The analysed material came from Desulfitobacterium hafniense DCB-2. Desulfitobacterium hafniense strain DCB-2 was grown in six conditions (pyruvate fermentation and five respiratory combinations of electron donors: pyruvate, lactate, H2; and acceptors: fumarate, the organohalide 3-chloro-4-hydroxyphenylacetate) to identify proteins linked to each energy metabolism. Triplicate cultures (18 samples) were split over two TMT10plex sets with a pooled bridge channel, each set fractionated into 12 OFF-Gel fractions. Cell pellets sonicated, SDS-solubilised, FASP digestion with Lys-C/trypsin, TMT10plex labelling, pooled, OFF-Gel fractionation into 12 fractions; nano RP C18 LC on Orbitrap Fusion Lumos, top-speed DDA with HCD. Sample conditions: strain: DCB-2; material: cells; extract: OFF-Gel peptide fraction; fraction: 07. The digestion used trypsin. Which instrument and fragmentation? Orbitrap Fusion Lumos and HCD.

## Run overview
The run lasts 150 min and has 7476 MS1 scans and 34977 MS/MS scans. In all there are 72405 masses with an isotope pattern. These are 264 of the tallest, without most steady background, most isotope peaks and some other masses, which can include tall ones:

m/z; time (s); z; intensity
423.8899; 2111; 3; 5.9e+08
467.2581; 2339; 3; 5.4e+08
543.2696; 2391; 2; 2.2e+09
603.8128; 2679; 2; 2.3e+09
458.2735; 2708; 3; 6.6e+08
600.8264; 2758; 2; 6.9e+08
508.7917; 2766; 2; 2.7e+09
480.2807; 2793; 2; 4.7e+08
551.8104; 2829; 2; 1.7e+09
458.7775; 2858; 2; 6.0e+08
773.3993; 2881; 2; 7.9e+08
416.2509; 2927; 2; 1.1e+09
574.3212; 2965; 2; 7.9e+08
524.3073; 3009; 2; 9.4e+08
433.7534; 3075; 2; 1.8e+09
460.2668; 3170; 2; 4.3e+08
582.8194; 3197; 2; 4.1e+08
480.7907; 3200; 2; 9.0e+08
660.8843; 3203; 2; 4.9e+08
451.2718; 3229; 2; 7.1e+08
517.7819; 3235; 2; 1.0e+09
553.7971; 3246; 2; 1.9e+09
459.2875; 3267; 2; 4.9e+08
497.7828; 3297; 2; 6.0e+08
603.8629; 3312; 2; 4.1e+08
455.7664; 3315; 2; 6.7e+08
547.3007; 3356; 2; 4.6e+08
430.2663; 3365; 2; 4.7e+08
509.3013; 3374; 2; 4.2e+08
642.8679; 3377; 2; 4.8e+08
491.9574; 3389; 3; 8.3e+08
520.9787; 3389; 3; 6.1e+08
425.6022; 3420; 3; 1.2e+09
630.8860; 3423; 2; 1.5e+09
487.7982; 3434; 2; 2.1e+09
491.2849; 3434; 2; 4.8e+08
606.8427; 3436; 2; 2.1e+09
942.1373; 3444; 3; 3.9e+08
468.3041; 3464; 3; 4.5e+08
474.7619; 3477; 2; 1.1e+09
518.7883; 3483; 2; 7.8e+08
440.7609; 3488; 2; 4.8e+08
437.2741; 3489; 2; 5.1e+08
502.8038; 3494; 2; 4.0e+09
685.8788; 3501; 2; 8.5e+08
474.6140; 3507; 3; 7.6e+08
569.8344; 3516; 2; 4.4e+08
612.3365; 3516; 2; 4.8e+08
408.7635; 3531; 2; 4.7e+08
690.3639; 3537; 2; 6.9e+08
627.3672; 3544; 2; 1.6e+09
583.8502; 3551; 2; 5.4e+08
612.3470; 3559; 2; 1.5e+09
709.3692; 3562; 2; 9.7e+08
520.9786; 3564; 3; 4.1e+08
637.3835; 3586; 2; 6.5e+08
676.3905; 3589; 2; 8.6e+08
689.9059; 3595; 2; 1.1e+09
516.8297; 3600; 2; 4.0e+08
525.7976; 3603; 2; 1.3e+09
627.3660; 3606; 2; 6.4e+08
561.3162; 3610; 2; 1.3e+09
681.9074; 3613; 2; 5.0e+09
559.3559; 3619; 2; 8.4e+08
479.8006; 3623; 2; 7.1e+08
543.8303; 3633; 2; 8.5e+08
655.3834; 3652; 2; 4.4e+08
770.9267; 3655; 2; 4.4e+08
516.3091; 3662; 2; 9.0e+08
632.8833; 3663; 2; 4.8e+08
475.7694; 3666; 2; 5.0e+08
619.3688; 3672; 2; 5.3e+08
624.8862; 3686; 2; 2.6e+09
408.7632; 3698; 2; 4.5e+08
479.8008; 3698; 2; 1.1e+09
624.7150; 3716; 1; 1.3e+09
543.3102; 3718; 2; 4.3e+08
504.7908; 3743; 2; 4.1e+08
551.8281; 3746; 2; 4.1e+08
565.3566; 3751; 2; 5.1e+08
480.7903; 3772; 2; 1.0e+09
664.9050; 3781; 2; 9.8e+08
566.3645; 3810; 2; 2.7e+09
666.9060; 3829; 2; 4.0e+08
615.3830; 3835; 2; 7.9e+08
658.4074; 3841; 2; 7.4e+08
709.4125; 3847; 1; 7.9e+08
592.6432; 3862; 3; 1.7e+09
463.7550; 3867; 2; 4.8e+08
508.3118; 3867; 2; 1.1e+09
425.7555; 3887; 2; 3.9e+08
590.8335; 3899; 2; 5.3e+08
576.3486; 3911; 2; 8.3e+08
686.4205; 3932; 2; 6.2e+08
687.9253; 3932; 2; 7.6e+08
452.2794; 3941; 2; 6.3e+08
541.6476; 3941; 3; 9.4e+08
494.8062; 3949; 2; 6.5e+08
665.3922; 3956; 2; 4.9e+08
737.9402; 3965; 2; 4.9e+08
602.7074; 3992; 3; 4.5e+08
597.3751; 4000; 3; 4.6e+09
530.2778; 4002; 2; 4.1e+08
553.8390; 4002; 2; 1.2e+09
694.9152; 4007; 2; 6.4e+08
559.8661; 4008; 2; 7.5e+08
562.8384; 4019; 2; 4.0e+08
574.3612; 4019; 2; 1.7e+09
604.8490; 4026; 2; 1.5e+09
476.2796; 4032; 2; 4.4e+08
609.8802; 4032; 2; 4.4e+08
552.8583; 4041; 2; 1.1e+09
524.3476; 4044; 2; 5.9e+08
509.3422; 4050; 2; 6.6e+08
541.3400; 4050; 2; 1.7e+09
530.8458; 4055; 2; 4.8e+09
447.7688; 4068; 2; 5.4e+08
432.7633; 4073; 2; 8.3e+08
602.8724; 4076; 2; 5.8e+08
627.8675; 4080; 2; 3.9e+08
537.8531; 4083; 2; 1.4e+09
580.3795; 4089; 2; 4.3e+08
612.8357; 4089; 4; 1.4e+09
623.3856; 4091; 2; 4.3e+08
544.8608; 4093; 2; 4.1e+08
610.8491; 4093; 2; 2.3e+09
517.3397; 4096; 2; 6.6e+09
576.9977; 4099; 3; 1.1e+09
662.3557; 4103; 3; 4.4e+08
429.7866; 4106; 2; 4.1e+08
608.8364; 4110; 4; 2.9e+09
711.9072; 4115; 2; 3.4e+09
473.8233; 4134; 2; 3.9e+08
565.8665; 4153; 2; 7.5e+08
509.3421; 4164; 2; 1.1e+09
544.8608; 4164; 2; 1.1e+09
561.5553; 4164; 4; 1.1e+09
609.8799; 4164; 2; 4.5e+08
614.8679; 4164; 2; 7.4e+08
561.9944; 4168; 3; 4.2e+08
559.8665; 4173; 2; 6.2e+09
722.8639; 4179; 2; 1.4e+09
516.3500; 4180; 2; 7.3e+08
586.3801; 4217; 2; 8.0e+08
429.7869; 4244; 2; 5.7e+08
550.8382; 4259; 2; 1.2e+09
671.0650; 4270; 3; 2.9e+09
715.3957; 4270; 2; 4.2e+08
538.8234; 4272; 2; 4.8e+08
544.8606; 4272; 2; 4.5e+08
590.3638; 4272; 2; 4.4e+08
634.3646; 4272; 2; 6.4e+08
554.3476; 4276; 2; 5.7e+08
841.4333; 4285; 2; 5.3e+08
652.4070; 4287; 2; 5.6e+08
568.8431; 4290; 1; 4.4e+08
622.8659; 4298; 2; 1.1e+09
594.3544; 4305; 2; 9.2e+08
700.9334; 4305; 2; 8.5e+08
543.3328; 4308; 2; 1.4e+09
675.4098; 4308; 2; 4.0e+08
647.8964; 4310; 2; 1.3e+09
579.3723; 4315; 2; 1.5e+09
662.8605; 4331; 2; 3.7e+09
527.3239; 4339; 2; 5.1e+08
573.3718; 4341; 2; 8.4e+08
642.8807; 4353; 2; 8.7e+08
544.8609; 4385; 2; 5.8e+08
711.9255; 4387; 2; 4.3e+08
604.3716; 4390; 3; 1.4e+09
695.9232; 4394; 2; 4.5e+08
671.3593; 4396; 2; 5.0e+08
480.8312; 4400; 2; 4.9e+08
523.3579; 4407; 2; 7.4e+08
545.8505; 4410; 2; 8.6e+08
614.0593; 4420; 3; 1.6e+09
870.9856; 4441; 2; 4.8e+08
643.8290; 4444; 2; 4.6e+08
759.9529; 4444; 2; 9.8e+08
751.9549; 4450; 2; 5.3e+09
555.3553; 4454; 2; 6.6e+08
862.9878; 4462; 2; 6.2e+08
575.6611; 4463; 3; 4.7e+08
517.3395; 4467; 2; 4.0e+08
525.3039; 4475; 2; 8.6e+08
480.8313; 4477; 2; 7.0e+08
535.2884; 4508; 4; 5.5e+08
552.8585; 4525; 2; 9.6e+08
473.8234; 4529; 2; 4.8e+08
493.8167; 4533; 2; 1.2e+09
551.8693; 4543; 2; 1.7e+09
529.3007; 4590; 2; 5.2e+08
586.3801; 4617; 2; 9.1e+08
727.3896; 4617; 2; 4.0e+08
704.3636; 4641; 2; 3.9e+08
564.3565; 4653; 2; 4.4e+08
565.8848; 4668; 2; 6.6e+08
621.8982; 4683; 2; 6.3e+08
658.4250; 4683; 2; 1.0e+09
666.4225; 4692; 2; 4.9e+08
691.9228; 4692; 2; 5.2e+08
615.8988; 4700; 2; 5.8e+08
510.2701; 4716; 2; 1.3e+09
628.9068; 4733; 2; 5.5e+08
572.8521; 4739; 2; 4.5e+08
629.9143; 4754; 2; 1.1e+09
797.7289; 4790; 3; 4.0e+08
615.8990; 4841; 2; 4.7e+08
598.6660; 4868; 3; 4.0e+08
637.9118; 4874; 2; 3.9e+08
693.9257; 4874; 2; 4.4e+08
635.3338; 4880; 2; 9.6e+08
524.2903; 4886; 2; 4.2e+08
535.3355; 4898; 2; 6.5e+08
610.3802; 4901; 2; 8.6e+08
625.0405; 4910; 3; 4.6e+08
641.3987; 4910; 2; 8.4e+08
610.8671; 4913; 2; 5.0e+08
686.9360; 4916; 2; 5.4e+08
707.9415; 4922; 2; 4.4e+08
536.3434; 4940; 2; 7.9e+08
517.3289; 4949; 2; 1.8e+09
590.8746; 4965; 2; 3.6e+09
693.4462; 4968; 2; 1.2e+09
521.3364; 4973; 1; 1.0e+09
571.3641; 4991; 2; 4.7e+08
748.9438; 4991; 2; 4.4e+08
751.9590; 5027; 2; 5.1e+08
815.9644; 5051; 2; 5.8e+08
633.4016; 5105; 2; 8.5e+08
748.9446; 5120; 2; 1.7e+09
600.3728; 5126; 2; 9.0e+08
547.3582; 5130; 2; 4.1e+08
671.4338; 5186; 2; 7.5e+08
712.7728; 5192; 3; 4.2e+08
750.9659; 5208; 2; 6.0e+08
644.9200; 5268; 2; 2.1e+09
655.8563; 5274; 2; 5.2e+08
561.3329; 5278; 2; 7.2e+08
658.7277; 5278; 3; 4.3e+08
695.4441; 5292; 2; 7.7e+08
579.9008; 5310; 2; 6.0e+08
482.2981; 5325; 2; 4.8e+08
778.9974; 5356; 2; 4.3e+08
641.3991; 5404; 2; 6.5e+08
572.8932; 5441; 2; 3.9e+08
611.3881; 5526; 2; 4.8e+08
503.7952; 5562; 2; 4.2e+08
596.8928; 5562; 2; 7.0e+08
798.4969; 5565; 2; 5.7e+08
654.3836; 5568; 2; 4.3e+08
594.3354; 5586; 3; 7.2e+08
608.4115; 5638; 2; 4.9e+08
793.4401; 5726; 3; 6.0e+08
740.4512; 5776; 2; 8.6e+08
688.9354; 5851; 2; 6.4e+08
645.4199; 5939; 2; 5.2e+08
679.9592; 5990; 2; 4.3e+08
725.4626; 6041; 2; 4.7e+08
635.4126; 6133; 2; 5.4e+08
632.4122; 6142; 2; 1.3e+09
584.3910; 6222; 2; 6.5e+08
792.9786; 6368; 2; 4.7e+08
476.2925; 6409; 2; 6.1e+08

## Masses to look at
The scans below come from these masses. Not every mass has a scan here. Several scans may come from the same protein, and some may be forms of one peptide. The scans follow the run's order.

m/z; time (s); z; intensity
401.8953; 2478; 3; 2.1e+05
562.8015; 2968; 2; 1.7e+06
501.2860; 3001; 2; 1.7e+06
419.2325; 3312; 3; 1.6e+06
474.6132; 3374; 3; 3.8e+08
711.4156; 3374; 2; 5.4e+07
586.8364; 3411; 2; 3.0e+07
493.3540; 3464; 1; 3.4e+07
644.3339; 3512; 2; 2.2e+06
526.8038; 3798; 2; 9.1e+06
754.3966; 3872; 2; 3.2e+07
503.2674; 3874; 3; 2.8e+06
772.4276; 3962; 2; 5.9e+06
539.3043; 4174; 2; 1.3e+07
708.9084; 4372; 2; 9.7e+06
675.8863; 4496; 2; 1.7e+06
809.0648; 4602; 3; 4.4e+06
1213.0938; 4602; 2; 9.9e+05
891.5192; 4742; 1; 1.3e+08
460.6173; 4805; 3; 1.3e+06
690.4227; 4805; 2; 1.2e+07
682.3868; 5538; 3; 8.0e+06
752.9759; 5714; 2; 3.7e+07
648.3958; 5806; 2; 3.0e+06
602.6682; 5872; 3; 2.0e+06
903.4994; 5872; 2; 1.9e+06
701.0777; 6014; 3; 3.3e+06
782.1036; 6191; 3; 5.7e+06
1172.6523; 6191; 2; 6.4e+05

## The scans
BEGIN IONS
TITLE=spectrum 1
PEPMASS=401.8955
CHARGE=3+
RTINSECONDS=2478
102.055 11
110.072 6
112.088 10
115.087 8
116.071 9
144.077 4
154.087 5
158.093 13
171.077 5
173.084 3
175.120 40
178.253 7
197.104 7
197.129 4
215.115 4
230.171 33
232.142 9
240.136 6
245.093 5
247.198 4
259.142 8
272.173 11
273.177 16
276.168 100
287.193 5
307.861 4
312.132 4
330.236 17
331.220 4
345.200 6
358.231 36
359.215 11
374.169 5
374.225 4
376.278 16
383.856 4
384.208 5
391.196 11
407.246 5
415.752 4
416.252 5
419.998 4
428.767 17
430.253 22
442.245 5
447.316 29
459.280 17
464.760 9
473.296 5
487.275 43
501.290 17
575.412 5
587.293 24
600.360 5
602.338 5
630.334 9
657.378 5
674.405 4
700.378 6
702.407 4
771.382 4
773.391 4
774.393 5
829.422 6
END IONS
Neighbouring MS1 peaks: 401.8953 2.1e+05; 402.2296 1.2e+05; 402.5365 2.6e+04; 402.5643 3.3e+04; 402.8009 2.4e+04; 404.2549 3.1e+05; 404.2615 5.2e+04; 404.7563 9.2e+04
Best candidate: [TMT6plex]-QELGRDTR - confident
Explained peaks: imm(E) 102.055; imm(R-17) 112.088; y1-17 158.093; y1 175.120; cleaved tag 230.171; y2-17 259.142; y2 276.168; a1 330.236; b1 358.231; y3-17 374.169; y3 391.196; b5^2 407.246; int. LGRD 442.245; a2 459.280; b6^2 464.760; b2 487.275; y5-17 587.293; b3 600.360; prec^2 602.338; b4 657.378; y6-17 700.378; y7-17 829.422

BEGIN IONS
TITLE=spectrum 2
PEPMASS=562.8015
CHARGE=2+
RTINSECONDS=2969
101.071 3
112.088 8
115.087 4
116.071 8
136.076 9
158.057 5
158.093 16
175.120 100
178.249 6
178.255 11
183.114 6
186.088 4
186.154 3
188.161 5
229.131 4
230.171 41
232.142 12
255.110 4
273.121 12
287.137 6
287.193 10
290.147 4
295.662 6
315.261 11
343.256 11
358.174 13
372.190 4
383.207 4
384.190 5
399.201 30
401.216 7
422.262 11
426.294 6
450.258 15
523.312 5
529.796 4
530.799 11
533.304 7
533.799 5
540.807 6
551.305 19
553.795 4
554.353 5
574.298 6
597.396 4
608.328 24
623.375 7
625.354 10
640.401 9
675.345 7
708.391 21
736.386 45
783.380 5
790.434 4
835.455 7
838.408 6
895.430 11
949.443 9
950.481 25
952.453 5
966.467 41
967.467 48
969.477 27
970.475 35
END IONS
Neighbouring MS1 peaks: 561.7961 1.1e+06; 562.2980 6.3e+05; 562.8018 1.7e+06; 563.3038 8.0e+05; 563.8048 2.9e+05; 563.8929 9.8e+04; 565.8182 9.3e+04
Best candidate: [TMT6plex]-GYTGQVDR - confident
Explained peaks: imm(Q) 101.071; imm(R-17) 112.088; imm(Y) 136.076; y1-17 158.093; y1 175.120; cleaved tag 230.171; y2-17 273.121; int. TGQ 287.137; b1 287.193; y2 290.147; y3-17 372.190; a2 422.262; b2 450.258; a3 523.312; b3 551.305; prec-18^2 553.795; y5 574.298; b4 608.328; y6 675.345; a5 708.391; b5 736.386; b6 835.455; y7 838.408; b7 950.481

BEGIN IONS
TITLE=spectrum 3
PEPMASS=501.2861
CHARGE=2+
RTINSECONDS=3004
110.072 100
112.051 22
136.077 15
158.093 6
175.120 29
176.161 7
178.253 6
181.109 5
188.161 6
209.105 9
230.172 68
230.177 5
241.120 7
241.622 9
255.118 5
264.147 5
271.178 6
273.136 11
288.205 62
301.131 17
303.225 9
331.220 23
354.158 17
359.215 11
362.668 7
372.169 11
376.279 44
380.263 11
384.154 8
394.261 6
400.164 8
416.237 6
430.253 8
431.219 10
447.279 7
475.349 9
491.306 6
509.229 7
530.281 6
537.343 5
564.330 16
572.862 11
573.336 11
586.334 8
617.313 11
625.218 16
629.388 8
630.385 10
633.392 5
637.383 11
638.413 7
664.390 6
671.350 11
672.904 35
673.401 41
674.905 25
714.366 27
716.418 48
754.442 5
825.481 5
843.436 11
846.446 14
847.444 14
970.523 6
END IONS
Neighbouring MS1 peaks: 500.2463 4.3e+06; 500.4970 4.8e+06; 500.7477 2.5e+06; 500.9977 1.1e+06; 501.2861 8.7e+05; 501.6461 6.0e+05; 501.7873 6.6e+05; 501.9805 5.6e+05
Best candidate: [TMT6plex]-ADNSPIR - fairly confident
Explained peaks: y1-17 158.093; y1 175.120; cleaved tag 230.172; y2-17 271.178; y2 288.205; b2 416.237; b3 530.281; y5 586.334; b4 617.313; b5 714.366

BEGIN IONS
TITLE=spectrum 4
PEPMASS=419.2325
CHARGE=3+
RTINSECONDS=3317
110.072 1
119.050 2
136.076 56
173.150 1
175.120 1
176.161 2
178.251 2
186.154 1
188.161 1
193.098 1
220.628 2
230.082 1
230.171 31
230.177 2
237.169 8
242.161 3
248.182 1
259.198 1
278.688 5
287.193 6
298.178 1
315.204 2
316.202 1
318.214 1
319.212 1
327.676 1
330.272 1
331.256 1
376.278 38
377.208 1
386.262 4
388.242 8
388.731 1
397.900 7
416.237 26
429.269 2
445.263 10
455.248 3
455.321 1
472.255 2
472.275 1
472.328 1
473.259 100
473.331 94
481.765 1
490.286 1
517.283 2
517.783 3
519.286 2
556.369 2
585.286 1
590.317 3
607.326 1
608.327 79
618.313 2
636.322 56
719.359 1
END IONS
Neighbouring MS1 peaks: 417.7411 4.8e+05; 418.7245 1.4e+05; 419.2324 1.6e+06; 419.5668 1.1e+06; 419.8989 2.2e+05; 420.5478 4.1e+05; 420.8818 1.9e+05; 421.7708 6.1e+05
Best candidate: [TMT6plex]-GEGYM[Oxidation]PK[TMT6plex] - confident
Explained peaks: imm(Y) 136.076; cleaved tag 230.171; y2^2 237.169; a1 259.198; b1 287.193; y1 376.278; a2 388.242; prec-64^3 397.900; b2 416.237; a3 445.263; b3-18 455.248; y2-18 455.321; b3 473.259; y2 473.331; y3-64 556.369; a4 608.327; b4-18 618.313; b4 636.322; b5-64 719.359

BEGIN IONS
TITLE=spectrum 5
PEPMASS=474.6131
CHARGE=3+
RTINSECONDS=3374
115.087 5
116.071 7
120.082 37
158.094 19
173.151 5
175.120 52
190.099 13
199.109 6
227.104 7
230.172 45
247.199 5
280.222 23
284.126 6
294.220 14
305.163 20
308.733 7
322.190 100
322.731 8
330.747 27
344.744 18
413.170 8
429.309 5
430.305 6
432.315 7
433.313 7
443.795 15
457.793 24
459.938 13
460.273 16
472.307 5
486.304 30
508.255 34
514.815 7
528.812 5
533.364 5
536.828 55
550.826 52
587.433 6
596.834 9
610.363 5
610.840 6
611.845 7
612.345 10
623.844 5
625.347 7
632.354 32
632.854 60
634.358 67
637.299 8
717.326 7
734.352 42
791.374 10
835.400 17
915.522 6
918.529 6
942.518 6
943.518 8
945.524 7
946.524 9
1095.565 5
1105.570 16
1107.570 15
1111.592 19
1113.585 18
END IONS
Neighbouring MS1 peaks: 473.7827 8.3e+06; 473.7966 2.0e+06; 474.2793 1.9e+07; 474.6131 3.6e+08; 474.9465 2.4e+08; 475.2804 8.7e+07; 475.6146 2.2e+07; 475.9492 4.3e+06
Best candidate: [TMT6plex]-K[TMT6plex]TPEGEFR - confident
Explained peaks: imm(F) 120.082; y1-17 158.094; y1 175.120; int. TP 199.109; int. PE 227.104; cleaved tag 230.172; int. PEG 284.126; b1^2 294.220; y2-17 305.163; y2 322.190; b2^2 344.744; int. PEGE 413.170; b4^2 457.793; b5^2 486.304; y4 508.255; b6^2 550.826; b1 587.433; y5 637.299; y6-17 717.326; y6 734.352; y7 835.400

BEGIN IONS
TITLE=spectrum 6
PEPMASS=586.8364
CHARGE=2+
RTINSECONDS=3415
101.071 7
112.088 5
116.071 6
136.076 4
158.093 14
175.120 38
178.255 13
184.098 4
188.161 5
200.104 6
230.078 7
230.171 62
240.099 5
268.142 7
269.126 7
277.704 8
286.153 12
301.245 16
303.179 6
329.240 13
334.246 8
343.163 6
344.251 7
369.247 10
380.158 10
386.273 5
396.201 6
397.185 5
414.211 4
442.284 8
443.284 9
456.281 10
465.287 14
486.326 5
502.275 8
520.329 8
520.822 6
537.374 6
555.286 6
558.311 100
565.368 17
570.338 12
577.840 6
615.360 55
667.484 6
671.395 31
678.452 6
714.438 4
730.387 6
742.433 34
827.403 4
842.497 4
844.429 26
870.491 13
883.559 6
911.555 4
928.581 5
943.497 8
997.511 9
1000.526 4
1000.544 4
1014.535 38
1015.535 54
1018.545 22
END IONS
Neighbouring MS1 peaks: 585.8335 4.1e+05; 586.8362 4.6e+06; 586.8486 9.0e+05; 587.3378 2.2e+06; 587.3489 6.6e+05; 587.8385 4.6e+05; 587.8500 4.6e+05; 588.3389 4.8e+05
Best candidate: [TMT6plex]-VNDIAQQR - confident
Explained peaks: imm(Q) 101.071; imm(R-17) 112.088; y1-17 158.093; y1 175.120; int. AQ 200.104; int. ND 230.078; cleaved tag 230.171; y2-17 286.153; a1 301.245; y2 303.179; b1 329.240; int. NDI 343.163; y3-17 414.211; b2 443.284; y4 502.275; b3 558.311; y5 615.360; b4 671.395; a5 714.438; y6 730.387; b5 742.433; y7-17 827.403; a6 842.497; y7 844.429; b6 870.491

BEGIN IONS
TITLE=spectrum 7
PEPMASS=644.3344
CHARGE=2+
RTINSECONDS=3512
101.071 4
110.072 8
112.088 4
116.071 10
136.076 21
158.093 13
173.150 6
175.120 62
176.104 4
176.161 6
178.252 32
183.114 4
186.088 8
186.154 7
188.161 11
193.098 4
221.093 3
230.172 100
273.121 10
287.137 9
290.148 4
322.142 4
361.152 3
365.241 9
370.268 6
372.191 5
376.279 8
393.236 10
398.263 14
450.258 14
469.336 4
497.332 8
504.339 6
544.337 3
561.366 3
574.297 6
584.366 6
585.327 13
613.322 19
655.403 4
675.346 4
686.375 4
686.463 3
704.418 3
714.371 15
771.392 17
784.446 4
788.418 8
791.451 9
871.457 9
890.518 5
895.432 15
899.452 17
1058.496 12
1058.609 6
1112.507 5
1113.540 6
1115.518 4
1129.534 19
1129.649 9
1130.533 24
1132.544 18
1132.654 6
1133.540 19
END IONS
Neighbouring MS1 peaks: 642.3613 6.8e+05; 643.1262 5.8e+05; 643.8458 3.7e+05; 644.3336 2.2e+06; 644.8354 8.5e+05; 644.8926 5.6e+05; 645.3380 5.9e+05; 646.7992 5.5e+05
Relative to scan 2, the neutral mass is about 163.07 Da heavier. The peaks in common include that scan's y1, y2, y5 and y6. Shifted by that mass: that scan's b1 to 450.258 (b2 here), b2 to 613.322 (b3 here), b3 to 714.371 (b4 here), b4 to 771.392 (b5 here), b5 to 899.452 (b6 here).
Best candidate: [TMT6plex]-YGYTGQVDR - confident
Explained peaks: imm(Q) 101.071; imm(R-17) 112.088; imm(Y) 136.076; y1-17 158.093; y1 175.120; cleaved tag 230.172; y2-17 273.121; int. TGQ 287.137; y2 290.148; int. GYT 322.142; a1 365.241; y3-17 372.191; b1 393.236; b2 450.258; y5 574.297; a3 585.327; b3 613.322; y6 675.346; a4 686.375; b4 714.371; b5 771.392; a6 871.457; y8 895.432; b6 899.452; b8 1113.540

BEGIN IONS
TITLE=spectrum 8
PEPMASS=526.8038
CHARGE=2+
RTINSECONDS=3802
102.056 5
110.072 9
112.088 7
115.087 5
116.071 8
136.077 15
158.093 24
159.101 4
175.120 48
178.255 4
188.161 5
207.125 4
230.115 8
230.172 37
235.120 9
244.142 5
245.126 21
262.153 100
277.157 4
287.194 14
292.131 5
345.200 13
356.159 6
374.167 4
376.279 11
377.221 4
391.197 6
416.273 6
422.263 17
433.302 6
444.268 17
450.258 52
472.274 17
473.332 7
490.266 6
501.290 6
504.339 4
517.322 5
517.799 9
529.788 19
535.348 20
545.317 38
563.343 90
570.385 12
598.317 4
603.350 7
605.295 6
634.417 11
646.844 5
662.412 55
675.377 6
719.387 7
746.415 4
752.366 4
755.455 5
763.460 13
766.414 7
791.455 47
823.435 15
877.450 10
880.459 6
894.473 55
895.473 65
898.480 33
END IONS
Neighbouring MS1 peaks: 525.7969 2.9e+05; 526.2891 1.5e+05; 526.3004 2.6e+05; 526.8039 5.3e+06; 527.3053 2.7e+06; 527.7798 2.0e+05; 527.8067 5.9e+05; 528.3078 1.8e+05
Best candidate: [TMT6plex]-GYLVESR - confident
Explained peaks: imm(E) 102.056; imm(R-17) 112.088; imm(Y) 136.077; y1-17 158.093; y1 175.120; cleaved tag 230.172; y2-18 244.142; y2-17 245.126; y2 262.153; int. YL 277.157; b1 287.194; y3-17 374.167; y3 391.197; a2 422.263; b2 450.258; y4 490.266; prec-18^2 517.799; a3 535.348; b3 563.343; y5 603.350; a4 634.417; b4 662.412; a5 763.460; y6 766.414; b5 791.455

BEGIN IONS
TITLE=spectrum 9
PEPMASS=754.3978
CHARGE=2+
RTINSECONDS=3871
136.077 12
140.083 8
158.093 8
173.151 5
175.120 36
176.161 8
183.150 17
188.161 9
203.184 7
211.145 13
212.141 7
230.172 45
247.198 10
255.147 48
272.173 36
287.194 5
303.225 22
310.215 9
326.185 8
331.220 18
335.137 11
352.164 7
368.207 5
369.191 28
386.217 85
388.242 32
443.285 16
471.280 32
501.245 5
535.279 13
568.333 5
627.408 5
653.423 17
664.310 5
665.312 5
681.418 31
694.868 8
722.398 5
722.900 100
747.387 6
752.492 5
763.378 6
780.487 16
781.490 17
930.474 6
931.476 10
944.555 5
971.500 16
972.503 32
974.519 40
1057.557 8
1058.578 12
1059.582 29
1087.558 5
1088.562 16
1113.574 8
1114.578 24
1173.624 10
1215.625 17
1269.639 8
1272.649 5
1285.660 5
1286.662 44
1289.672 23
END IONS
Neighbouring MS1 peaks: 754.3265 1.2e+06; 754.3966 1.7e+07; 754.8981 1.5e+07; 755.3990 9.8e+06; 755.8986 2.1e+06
Best candidate: [TMT6plex]-TGM[Oxidation]PIVYDNPR - confident
Explained peaks: imm(Y) 136.077; y1-17 158.093; y1 175.120; cleaved tag 230.172; y2-17 255.147; y2 272.173; a1 303.225; int. PIV 310.215; b1 331.220; y3-18 368.207; y3-17 369.191; y3 386.217; b2 388.242; b3-64 471.280; y4 501.245; b3 535.279; b4-64 568.333; y5 664.310; b5-64 681.418; prec-64^2 722.398; y6 763.378; b6-64 780.487; b8-64 1058.578; y10-64 1113.574

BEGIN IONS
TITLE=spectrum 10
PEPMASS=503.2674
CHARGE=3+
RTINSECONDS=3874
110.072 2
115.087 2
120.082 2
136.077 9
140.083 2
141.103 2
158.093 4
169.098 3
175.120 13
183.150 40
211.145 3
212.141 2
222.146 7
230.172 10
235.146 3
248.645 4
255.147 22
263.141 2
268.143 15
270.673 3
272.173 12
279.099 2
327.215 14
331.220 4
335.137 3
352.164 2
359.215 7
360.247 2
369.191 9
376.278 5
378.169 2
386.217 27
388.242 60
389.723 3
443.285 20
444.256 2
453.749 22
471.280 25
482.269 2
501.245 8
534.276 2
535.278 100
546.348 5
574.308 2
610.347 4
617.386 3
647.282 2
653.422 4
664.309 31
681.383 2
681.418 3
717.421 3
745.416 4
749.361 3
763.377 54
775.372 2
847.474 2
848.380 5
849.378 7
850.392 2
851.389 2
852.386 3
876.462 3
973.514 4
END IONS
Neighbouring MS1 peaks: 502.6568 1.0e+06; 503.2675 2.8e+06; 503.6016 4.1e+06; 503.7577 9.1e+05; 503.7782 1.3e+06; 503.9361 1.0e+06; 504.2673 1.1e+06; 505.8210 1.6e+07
The same neutral mass as scan 9, in a different charge state and at about the same time. Recurring here: that scan's b2, b3, y1, y2, y3, y4, y5 and y6.
Best candidate: [TMT6plex]-TGM[Oxidation]PIVYDNPR - confident
Explained peaks: imm(Y) 136.077; y1-17 158.093; y1 175.120; int. PI-28 183.150; int. PI 211.145; cleaved tag 230.172; int. VY-28 235.146; y2-17 255.147; int. VY 263.141; y2 272.173; int. YD 279.099; b1 331.220; a2 360.247; y3-17 369.191; int. VYD 378.169; y3 386.217; b2 388.242; b3-64 471.280; y4 501.245; b3 535.278; y5-17 647.282; y5 664.309; b5-64 681.418; a5 717.421; b5 745.416; y6 763.377; y7 876.462; y8 973.514

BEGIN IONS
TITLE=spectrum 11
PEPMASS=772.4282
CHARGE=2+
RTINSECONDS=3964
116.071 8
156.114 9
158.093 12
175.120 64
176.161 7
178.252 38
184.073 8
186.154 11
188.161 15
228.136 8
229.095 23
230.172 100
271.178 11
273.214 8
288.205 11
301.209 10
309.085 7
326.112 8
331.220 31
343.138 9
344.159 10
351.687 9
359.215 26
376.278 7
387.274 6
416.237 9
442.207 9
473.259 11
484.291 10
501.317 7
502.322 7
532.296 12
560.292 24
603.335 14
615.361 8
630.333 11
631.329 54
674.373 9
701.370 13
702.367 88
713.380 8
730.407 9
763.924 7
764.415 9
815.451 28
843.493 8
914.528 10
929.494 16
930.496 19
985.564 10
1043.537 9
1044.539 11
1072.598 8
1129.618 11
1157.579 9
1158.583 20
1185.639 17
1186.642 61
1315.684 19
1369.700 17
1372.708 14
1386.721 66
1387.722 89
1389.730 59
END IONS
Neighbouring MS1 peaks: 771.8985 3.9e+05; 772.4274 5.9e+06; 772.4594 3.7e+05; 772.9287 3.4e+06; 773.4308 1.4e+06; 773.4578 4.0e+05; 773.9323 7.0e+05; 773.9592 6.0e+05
Best candidate: [TMT6plex]-EGGSAAINNNVLR - confident
Explained peaks: y1-17 158.093; y1 175.120; cleaved tag 230.172; y2-17 271.178; y2 288.205; a1 331.220; int. NNN 343.138; b1 359.215; y3 387.274; b2 416.237; int. NNNV 442.207; b3 473.259; y4-17 484.291; y4 501.317; a4 532.296; b4 560.292; a5 603.335; y5 615.361; b5 631.329; a6 674.373; b6 702.367; b7 815.451; b8 929.494; b9 1043.537; b9 M+1 1044.539; b10 1157.579; y12 1185.639

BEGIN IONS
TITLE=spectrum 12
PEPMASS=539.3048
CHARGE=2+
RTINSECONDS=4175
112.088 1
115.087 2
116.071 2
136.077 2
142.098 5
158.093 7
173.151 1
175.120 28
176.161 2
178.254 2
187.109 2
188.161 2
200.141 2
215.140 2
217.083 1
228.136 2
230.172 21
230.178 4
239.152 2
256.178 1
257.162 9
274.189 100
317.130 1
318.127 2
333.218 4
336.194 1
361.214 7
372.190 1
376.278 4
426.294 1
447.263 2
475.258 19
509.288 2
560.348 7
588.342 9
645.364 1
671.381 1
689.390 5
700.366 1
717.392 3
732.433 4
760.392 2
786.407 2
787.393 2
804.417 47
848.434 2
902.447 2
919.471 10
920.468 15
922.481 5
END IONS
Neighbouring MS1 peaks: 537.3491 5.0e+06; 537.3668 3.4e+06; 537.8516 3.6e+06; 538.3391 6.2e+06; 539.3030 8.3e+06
Best candidate: [TMT6plex]-MNITDVR - confident
Explained peaks: imm(R-17) 112.088; y1-17 158.093; y1 175.120; int. NI-28 200.141; int. IT 215.140; int. TD 217.083; int. NI 228.136; cleaved tag 230.172; y2-18 256.178; y2-17 257.162; y2 274.189; a1 333.218; b1 361.214; y3-17 372.190; a2 447.263; b2 475.258; a3 560.348; b3 588.342; b4-18 671.381; b4 689.390; y6-17 700.366; y6 717.392; b5-18 786.407; b5-17 787.393; b5 804.417

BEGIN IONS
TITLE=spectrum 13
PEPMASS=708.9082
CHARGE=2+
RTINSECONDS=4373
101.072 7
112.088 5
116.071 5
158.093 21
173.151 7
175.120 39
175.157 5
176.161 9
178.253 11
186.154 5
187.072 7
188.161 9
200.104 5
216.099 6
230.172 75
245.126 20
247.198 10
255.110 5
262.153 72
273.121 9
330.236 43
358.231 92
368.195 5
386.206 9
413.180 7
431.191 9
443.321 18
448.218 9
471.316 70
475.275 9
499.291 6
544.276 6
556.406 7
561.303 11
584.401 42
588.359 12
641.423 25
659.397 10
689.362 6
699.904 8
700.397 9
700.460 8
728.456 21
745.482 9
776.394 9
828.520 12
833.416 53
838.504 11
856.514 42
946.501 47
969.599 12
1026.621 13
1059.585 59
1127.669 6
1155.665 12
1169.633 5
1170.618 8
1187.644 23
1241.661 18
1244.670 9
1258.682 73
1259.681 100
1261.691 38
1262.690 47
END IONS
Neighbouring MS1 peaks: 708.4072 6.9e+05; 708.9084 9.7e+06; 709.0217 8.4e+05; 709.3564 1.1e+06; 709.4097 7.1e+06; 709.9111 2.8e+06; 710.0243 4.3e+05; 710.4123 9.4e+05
Best candidate: [TMT6plex]-QLIGSQLGESR - confident
Explained peaks: imm(Q) 101.072; imm(R-17) 112.088; y1-17 158.093; y1 175.120; int. GE 187.072; int. SQ 216.099; cleaved tag 230.172; y2-17 245.126; int. GSQ-18 255.110; y2 262.153; int. GSQ 273.121; a1 330.236; b1 358.231; int. IGSQ 386.206; y4-17 431.191; a2 443.321; y4 448.218; b2 471.316; y5-17 544.276; a3 556.406; y5 561.303; b3 584.401; b4 641.423; y6 689.362; prec-18^2 699.904; prec-17^2 700.397; a5 700.460; b5 728.456; y7 776.394; a6 828.520; y8 833.416; b6-18 838.504; b6 856.514; y9 946.501; b7 969.599; b8 1026.621; y10 1059.585; a9 1127.669; b9 1155.665

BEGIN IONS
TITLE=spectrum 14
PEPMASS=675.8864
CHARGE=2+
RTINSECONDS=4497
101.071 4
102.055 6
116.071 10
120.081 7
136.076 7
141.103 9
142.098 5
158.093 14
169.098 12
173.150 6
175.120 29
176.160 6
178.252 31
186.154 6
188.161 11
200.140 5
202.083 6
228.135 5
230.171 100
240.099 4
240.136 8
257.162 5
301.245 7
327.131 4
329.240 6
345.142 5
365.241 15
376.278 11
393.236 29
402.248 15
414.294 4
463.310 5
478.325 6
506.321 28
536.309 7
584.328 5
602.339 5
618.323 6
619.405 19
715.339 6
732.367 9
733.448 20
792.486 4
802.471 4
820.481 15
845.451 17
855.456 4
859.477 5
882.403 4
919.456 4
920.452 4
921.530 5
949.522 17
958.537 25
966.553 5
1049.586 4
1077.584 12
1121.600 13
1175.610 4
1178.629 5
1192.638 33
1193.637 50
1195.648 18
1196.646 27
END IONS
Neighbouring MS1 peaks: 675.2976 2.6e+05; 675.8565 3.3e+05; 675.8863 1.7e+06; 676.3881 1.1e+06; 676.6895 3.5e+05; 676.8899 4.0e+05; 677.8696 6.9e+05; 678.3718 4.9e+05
Best candidate: [TMT6plex]-YLLNSEQVR - confident
Explained peaks: imm(Q) 101.071; imm(E) 102.055; imm(Y) 136.076; y1-17 158.093; y1 175.120; cleaved tag 230.171; y2-17 257.162; int. SEQ-18 327.131; int. SEQ 345.142; a1 365.241; b1 393.236; y3 402.248; a2 478.325; b2 506.321; y5 618.323; b3 619.405; y6-17 715.339; y6 732.367; b4 733.448; a5 792.486; b5-18 802.471; b5 820.481; y7 845.451; a6 921.530; b6 949.522; y8 958.537; a7 1049.586; b7 1077.584

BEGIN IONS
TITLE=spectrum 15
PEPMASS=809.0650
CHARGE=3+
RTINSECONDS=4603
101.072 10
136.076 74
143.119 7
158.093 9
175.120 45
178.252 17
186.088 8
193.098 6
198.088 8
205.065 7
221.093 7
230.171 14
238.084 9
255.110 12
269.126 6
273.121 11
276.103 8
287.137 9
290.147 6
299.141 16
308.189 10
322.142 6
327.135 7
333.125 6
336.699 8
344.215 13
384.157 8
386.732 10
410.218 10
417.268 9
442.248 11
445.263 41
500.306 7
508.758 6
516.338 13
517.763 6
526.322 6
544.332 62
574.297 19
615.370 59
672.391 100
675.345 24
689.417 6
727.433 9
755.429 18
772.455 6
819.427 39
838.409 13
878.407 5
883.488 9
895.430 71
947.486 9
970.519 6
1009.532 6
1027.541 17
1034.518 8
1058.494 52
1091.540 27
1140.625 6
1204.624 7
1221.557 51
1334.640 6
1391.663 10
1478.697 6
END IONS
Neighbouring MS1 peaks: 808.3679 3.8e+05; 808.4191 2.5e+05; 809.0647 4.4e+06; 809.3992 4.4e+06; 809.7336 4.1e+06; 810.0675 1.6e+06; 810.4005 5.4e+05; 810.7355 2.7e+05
Against scan 7, the neutral mass is about 1137.52 Da heavier. Recurring here: scan 7's y1, y2, y5, y6 and y8.
Best candidate: [TMT6plex]-NTVAGM[Oxidation]QSGIYYGYTGQVDR - confident
Explained peaks: imm(Q) 101.072; imm(Y) 136.076; y1-17 158.093; y1 175.120; int. GQ 186.088; int. YG-28 193.098; int. GM[Oxidation] 205.065; int. YG 221.093; cleaved tag 230.171; int. TGQ-18 269.126; y2-17 273.121; int. M[Oxidation]Q 276.103; int. TGQ 287.137; y2 290.147; int. YY-28 299.141; int. GYT 322.142; int. YY 327.135; int. GM[Oxidation]Q 333.125; b1 344.215; int. YYG 384.157; a2 417.268; b2 445.263; a3 516.338; b3-18 526.322; b3 544.332; y5 574.297; b4 615.370; b5 672.391; y6 675.345; b6-64 755.429; b6 819.427; y7 838.409; y8-17 878.407; b7-64 883.488; y8 895.430; b7 947.486; b8-64 970.519; b9-64 1027.541; b8 1034.518; y9 1058.494; b9 1091.540; b10-64 1140.625; b10 1204.624; y10 1221.557; y11 1334.640; y12 1391.663; y13 1478.697

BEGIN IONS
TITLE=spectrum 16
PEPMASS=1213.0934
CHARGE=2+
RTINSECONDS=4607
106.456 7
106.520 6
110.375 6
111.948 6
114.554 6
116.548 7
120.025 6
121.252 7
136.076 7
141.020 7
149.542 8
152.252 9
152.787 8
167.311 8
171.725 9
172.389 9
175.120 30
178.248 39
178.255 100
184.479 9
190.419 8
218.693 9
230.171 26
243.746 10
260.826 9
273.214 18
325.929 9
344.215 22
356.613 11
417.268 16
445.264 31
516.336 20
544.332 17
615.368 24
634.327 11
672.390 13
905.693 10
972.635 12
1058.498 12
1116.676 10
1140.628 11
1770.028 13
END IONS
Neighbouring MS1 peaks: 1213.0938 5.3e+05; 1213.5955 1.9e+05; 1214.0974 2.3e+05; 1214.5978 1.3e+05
The same neutral mass as scan 15, at another charge and at about the same time. The peaks in common include scan 15's b1, b2, b3, b4, b5, y1 and y9.
Best candidate: [TMT6plex]-NTVAGM[Oxidation]QSGIYYGYTGQVDR - fairly confident
Explained peaks: imm(Y) 136.076; y1 175.120; cleaved tag 230.171; b1 344.215; a2 417.268; b2 445.264; a3 516.336; b3 544.332; b4 615.368; b5 672.390; y9 1058.498; b10-64 1140.628

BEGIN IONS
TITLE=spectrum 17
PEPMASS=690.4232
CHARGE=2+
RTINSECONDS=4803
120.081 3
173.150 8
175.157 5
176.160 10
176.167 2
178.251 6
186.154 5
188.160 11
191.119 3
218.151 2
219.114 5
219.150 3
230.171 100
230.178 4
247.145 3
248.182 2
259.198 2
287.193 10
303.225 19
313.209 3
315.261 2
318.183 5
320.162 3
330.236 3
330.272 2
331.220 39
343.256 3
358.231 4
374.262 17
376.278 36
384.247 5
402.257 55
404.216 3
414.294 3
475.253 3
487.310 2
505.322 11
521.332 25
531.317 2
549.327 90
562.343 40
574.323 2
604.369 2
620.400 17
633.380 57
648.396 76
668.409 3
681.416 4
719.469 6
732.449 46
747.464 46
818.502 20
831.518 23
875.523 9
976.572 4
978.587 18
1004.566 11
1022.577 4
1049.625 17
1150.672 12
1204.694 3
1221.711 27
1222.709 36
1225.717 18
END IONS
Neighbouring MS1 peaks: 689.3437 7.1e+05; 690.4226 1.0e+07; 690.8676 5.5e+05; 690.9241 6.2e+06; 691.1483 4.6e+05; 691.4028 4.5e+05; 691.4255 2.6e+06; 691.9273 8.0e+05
Best candidate: [TMT6plex]-TAFVVAGEK[TMT6plex] - confident
Explained peaks: imm(F) 120.081; int. AF-28 191.119; int. AF 219.114; int. FV-28 219.150; cleaved tag 230.171; int. FV 247.145; a1 303.225; int. AFV 318.183; b1 331.220; a2 374.262; y1 376.278; b2-18 384.247; b2 402.257; y2-18 487.310; y2 505.322; a3 521.332; b3-18 531.317; b3 549.327; y3 562.343; a4 620.400; y4 633.380; b4 648.396; prec-18^2 681.416; a5 719.469; y5 732.449; b5 747.464; b6 818.502; y6 831.518; b7 875.523; a8 976.572; y7 978.587; b8 1004.566; y8 1049.625

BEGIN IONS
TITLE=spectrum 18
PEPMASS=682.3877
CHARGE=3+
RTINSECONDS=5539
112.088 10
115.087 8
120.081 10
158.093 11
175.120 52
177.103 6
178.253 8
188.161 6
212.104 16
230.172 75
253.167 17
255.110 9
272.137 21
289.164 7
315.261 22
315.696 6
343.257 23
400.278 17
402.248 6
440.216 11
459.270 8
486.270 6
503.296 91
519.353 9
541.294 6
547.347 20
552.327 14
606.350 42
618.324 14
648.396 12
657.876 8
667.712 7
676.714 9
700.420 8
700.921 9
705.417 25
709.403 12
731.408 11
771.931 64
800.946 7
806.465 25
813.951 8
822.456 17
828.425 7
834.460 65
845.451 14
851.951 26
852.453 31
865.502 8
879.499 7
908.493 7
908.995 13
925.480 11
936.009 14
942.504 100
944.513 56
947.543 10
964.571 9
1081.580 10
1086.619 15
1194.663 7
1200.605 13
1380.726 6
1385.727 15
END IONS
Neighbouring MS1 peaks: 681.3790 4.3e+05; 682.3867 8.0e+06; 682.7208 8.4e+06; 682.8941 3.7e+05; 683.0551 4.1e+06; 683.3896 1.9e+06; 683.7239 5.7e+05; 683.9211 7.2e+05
Best candidate: [TMT6plex]-IGFTGELRPNLDTLNR - confident
Explained peaks: imm(R-17) 112.088; imm(F) 120.081; y1-17 158.093; y1 175.120; int. PN 212.104; cleaved tag 230.172; y2-17 272.137; y2 289.164; a1 315.261; b1 343.257; b2 400.278; y3 402.248; int. PNLD 440.216; y4-17 486.270; y4 503.296; a3 519.353; y9-17^2 541.294; b3 547.347; b8^2 552.327; y10^2 606.350; y5 618.324; b4 648.396; b10^2 657.876; prec-17^3 676.714; b5 705.417; y6 731.408; b12^2 771.931; a6 806.465; b13^2 822.456; y7-17 828.425; b6 834.460; y7 845.451; y15^2 851.951; y15^2 M+1 852.453; y8-17 925.480; y8 942.504; b7 947.543; y9-17 1081.580; b8-17 1086.619; y10-17 1194.663; y12-17 1380.726

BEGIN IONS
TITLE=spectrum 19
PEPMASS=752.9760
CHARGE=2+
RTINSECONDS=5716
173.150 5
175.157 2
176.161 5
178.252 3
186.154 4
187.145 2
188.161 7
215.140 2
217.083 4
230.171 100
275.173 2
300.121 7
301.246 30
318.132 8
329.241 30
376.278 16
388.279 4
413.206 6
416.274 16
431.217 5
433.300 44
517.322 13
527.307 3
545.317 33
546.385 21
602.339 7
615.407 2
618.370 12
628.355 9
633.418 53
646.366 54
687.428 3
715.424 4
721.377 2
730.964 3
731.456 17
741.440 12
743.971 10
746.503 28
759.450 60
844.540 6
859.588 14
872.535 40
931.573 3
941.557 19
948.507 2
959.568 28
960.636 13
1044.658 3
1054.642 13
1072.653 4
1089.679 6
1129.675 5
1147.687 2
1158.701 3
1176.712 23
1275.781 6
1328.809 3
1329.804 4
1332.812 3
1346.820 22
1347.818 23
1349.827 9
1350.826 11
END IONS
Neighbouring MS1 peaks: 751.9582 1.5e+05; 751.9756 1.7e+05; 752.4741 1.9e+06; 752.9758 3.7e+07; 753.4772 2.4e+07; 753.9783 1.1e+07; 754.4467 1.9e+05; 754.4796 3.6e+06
Best candidate: [TMT6plex]-VSETLISIGK[TMT6plex] - confident
Explained peaks: int. TL-28 187.145; int. TL 215.140; int. SE 217.083; cleaved tag 230.171; int. SET-18 300.121; a1 301.246; int. SET 318.132; b1 329.241; y1 376.278; a2 388.279; b2 416.274; int. SETL 431.217; y2 433.300; a3 517.322; b3-18 527.307; b3 545.317; y3 546.385; y4-18 615.407; a4 618.370; b4-18 628.355; y4 633.418; b4 646.366; a5 731.456; b5-18 741.440; prec-18^2 743.971; y5 746.503; b5 759.450; a6 844.540; y6 859.588; b6 872.535; a7 931.573; b7-18 941.557; b7 959.568; y7 960.636; a8 1044.658; b8-18 1054.642; b8 1072.653; y8 1089.679; b9 1129.675; y9-18 1158.701; y9 1176.712

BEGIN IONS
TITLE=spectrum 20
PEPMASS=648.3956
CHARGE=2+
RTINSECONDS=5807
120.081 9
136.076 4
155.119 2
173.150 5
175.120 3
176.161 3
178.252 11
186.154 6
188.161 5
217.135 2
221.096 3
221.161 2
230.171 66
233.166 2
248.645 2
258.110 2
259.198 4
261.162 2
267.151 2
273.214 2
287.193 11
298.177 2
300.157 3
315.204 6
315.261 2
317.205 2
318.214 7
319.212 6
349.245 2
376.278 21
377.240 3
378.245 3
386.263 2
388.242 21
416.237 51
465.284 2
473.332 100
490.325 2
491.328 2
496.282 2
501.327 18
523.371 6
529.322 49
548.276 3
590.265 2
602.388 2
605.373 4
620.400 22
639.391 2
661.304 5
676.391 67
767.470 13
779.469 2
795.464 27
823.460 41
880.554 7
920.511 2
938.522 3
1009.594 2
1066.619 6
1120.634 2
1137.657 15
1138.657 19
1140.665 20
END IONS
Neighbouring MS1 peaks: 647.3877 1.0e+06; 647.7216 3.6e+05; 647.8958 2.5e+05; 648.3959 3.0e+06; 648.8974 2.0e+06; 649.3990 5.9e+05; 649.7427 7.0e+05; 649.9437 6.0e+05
Best candidate: [TMT6plex]-GELFFPK[TMT6plex] - confident
Explained peaks: imm(F) 120.081; cleaved tag 230.171; int. LF-28 233.166; a1 259.198; int. LF 261.162; b1 287.193; y1 376.278; a2 388.242; b2 416.237; y2 473.332; a3 501.327; b3 529.322; y3-18 602.388; y3 620.400; prec-18^2 639.391; b4 676.391; y4 767.470; a5 795.464; b5 823.460; y5 880.554; b6 920.511; y6 1009.594

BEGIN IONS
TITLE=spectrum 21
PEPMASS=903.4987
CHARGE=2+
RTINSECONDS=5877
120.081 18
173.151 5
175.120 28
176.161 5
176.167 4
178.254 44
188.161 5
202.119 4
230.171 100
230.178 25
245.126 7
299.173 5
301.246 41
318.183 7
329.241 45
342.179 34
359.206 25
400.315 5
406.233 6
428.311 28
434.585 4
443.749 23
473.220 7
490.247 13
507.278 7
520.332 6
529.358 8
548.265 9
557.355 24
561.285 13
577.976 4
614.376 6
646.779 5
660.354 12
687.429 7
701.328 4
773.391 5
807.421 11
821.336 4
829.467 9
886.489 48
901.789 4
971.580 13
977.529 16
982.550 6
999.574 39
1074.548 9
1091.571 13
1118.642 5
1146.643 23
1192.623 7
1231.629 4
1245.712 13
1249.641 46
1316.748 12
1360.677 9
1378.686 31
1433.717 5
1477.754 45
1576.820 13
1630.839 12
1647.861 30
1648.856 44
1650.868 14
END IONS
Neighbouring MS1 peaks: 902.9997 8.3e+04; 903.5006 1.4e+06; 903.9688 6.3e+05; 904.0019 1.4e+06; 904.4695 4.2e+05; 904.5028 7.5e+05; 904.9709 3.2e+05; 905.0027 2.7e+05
Best candidate: [TMT6plex]-VVEGTNGLFVAMPSR - confident
Explained peaks: imm(F) 120.081; y1 175.120; cleaved tag 230.171; y2-17 245.126; a1 301.246; int. GLF 318.183; b1 329.241; y3-17 342.179; y3 359.206; a2 400.315; b2 428.311; y4-17 473.220; y4 490.247; a3 529.358; b3 557.355; y5 561.285; b4 614.376; y6 660.354; y7 807.421; b6 829.467; b7 886.489; a8 971.580; y9 977.529; b8-17 982.550; b8 999.574; y10-17 1074.548; y10 1091.571; a9 1118.642; b9 1146.643; y11 1192.623; y12-18 1231.629; b10 1245.712; y12 1249.641; b11 1316.748; y13-18 1360.677; y13 1378.686; y14 1477.754

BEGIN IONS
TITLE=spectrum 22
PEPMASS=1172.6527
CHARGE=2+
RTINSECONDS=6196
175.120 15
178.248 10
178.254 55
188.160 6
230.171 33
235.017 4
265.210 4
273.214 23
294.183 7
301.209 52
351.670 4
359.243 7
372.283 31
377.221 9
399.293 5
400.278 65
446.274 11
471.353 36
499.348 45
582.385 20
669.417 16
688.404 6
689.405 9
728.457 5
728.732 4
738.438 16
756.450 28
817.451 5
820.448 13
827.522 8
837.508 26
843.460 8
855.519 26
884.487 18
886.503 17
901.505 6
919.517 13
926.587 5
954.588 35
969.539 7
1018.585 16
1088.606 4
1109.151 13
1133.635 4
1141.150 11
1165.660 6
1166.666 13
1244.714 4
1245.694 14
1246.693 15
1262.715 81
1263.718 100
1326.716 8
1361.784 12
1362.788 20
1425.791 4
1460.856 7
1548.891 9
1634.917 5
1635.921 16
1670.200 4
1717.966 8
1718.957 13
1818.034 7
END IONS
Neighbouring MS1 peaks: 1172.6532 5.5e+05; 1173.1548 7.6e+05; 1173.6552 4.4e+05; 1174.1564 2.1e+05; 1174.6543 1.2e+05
Best candidate: [TMT6plex]-AVVM[Oxidation]SSVVPPVM[Oxidation]PTLESLAR - confident
Explained peaks: y1 175.120; cleaved tag 230.171; a1 273.214; int. VPP 294.183; b1 301.209; y3 359.243; a2 372.283; b2 400.278; y4 446.274; a3 471.353; b3 499.348; b4-64 582.385; b5-64 669.417; y6 688.404; b6-64 756.450; b6 820.448; b7-64 855.519; y8 886.503; b7-18 901.505; b7 919.517; b8-64 954.588; y9-64 969.539; b8 1018.585; y11-64 1165.660; y12-64 1262.715; y12-64 M+1 1263.718; y12 1326.716; y13-64 1361.784; y13-64 M+1 1362.788; y13 1425.791; y14-64 1460.856; y16-64 1634.917

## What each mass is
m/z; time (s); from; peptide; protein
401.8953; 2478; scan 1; [TMT6plex]-QELGRDTR; coaX
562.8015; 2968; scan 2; [TMT6plex]-GYTGQVDR; coaX
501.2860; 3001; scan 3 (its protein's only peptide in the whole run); [TMT6plex]-ADNSPIR; Na+/H+ antiporter NhaC (B8FPV7) (rests on one peptide)
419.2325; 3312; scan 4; [TMT6plex]-GEGYM[Oxidation]PK[TMT6plex]; ligA
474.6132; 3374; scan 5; [TMT6plex]-K[TMT6plex]TPEGEFR; spoVG
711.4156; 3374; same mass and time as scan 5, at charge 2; [TMT6plex]-K[TMT6plex]TPEGEFR; spoVG
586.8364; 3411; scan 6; [TMT6plex]-VNDIAQQR; ligA
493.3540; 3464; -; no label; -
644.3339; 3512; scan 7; [TMT6plex]-YGYTGQVDR; coaX
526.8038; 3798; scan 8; [TMT6plex]-GYLVESR; Transcriptional regulator CtsR (B8G1T0)
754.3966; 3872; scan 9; [TMT6plex]-TGM[Oxidation]PIVYDNPR; coaX
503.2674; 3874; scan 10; [TMT6plex]-TGM[Oxidation]PIVYDNPR; coaX
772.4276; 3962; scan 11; [TMT6plex]-EGGSAAINNNVLR; N-acetyltransferase (B8FP96)
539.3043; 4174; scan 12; [TMT6plex]-MNITDVR; spoVG
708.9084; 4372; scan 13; [TMT6plex]-QLIGSQLGESR; Transcriptional regulator CtsR (B8G1T0)
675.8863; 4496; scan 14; [TMT6plex]-YLLNSEQVR; hslO
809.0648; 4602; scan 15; [TMT6plex]-NTVAGM[Oxidation]QSGIYYGYTGQVDR; coaX
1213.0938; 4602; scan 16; [TMT6plex]-NTVAGM[Oxidation]QSGIYYGYTGQVDR; coaX
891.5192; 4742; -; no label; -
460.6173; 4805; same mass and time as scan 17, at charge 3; [TMT6plex]-TAFVVAGEK[TMT6plex]; ligA
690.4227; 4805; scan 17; [TMT6plex]-TAFVVAGEK[TMT6plex]; ligA
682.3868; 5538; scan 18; [TMT6plex]-IGFTGELRPNLDTLNR; N-acetyltransferase (B8FP96)
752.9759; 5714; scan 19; [TMT6plex]-VSETLISIGK[TMT6plex]; hslO
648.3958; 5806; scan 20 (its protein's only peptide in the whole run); [TMT6plex]-GELFFPK[TMT6plex]; CRISPR-associated exonuclease Cas4 (B8FSF9) (rests on one peptide)
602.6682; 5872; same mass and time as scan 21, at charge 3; [TMT6plex]-VVEGTNGLFVAMPSR; spoVG
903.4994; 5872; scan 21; [TMT6plex]-VVEGTNGLFVAMPSR; spoVG
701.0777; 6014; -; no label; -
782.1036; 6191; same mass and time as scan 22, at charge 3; [TMT6plex]-AVVM[Oxidation]SSVVPPVM[Oxidation]PTLESLAR; coaX
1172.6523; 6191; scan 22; [TMT6plex]-AVVM[Oxidation]SSVVPPVM[Oxidation]PTLESLAR; coaX

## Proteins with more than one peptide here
- Scans 1, 2, 7, 9, 10, 15, 16 and 22: 6 peptides of Type III pantothenate kinase (coaX, B8FZE5). These scans cover residues 59-78, 94-104, 183-202 and 209-216 of its 258 residues.
- Scans 4, 6 and 17: 3 peptides of DNA ligase (ligA, B8FP44). These scans cover residues 167-173, 285-292 and 625-633 of its 659 residues.
- Scans 5, 12 and 21: 3 peptides of Putative septation protein SpoVG (spoVG, B8FY54). These scans cover residues 1-7 and 36-58 of its 84 residues.
- Scans 8 and 13: 2 peptides of Transcriptional regulator CtsR (Dhaf_0386, B8G1T0). These scans cover residues 55-61 and 87-97 of its 156 residues.
- Scans 11 and 18: 2 peptides of N-acetyltransferase (Dhaf_1571, B8FP96). These scans cover residues 19-34 and 218-230 of its 266 residues.
- Scans 14 and 19: 2 peptides of 33 kDa chaperonin (hslO, B8FS68). These scans cover residues 150-158 and 247-256 of its 294 residues.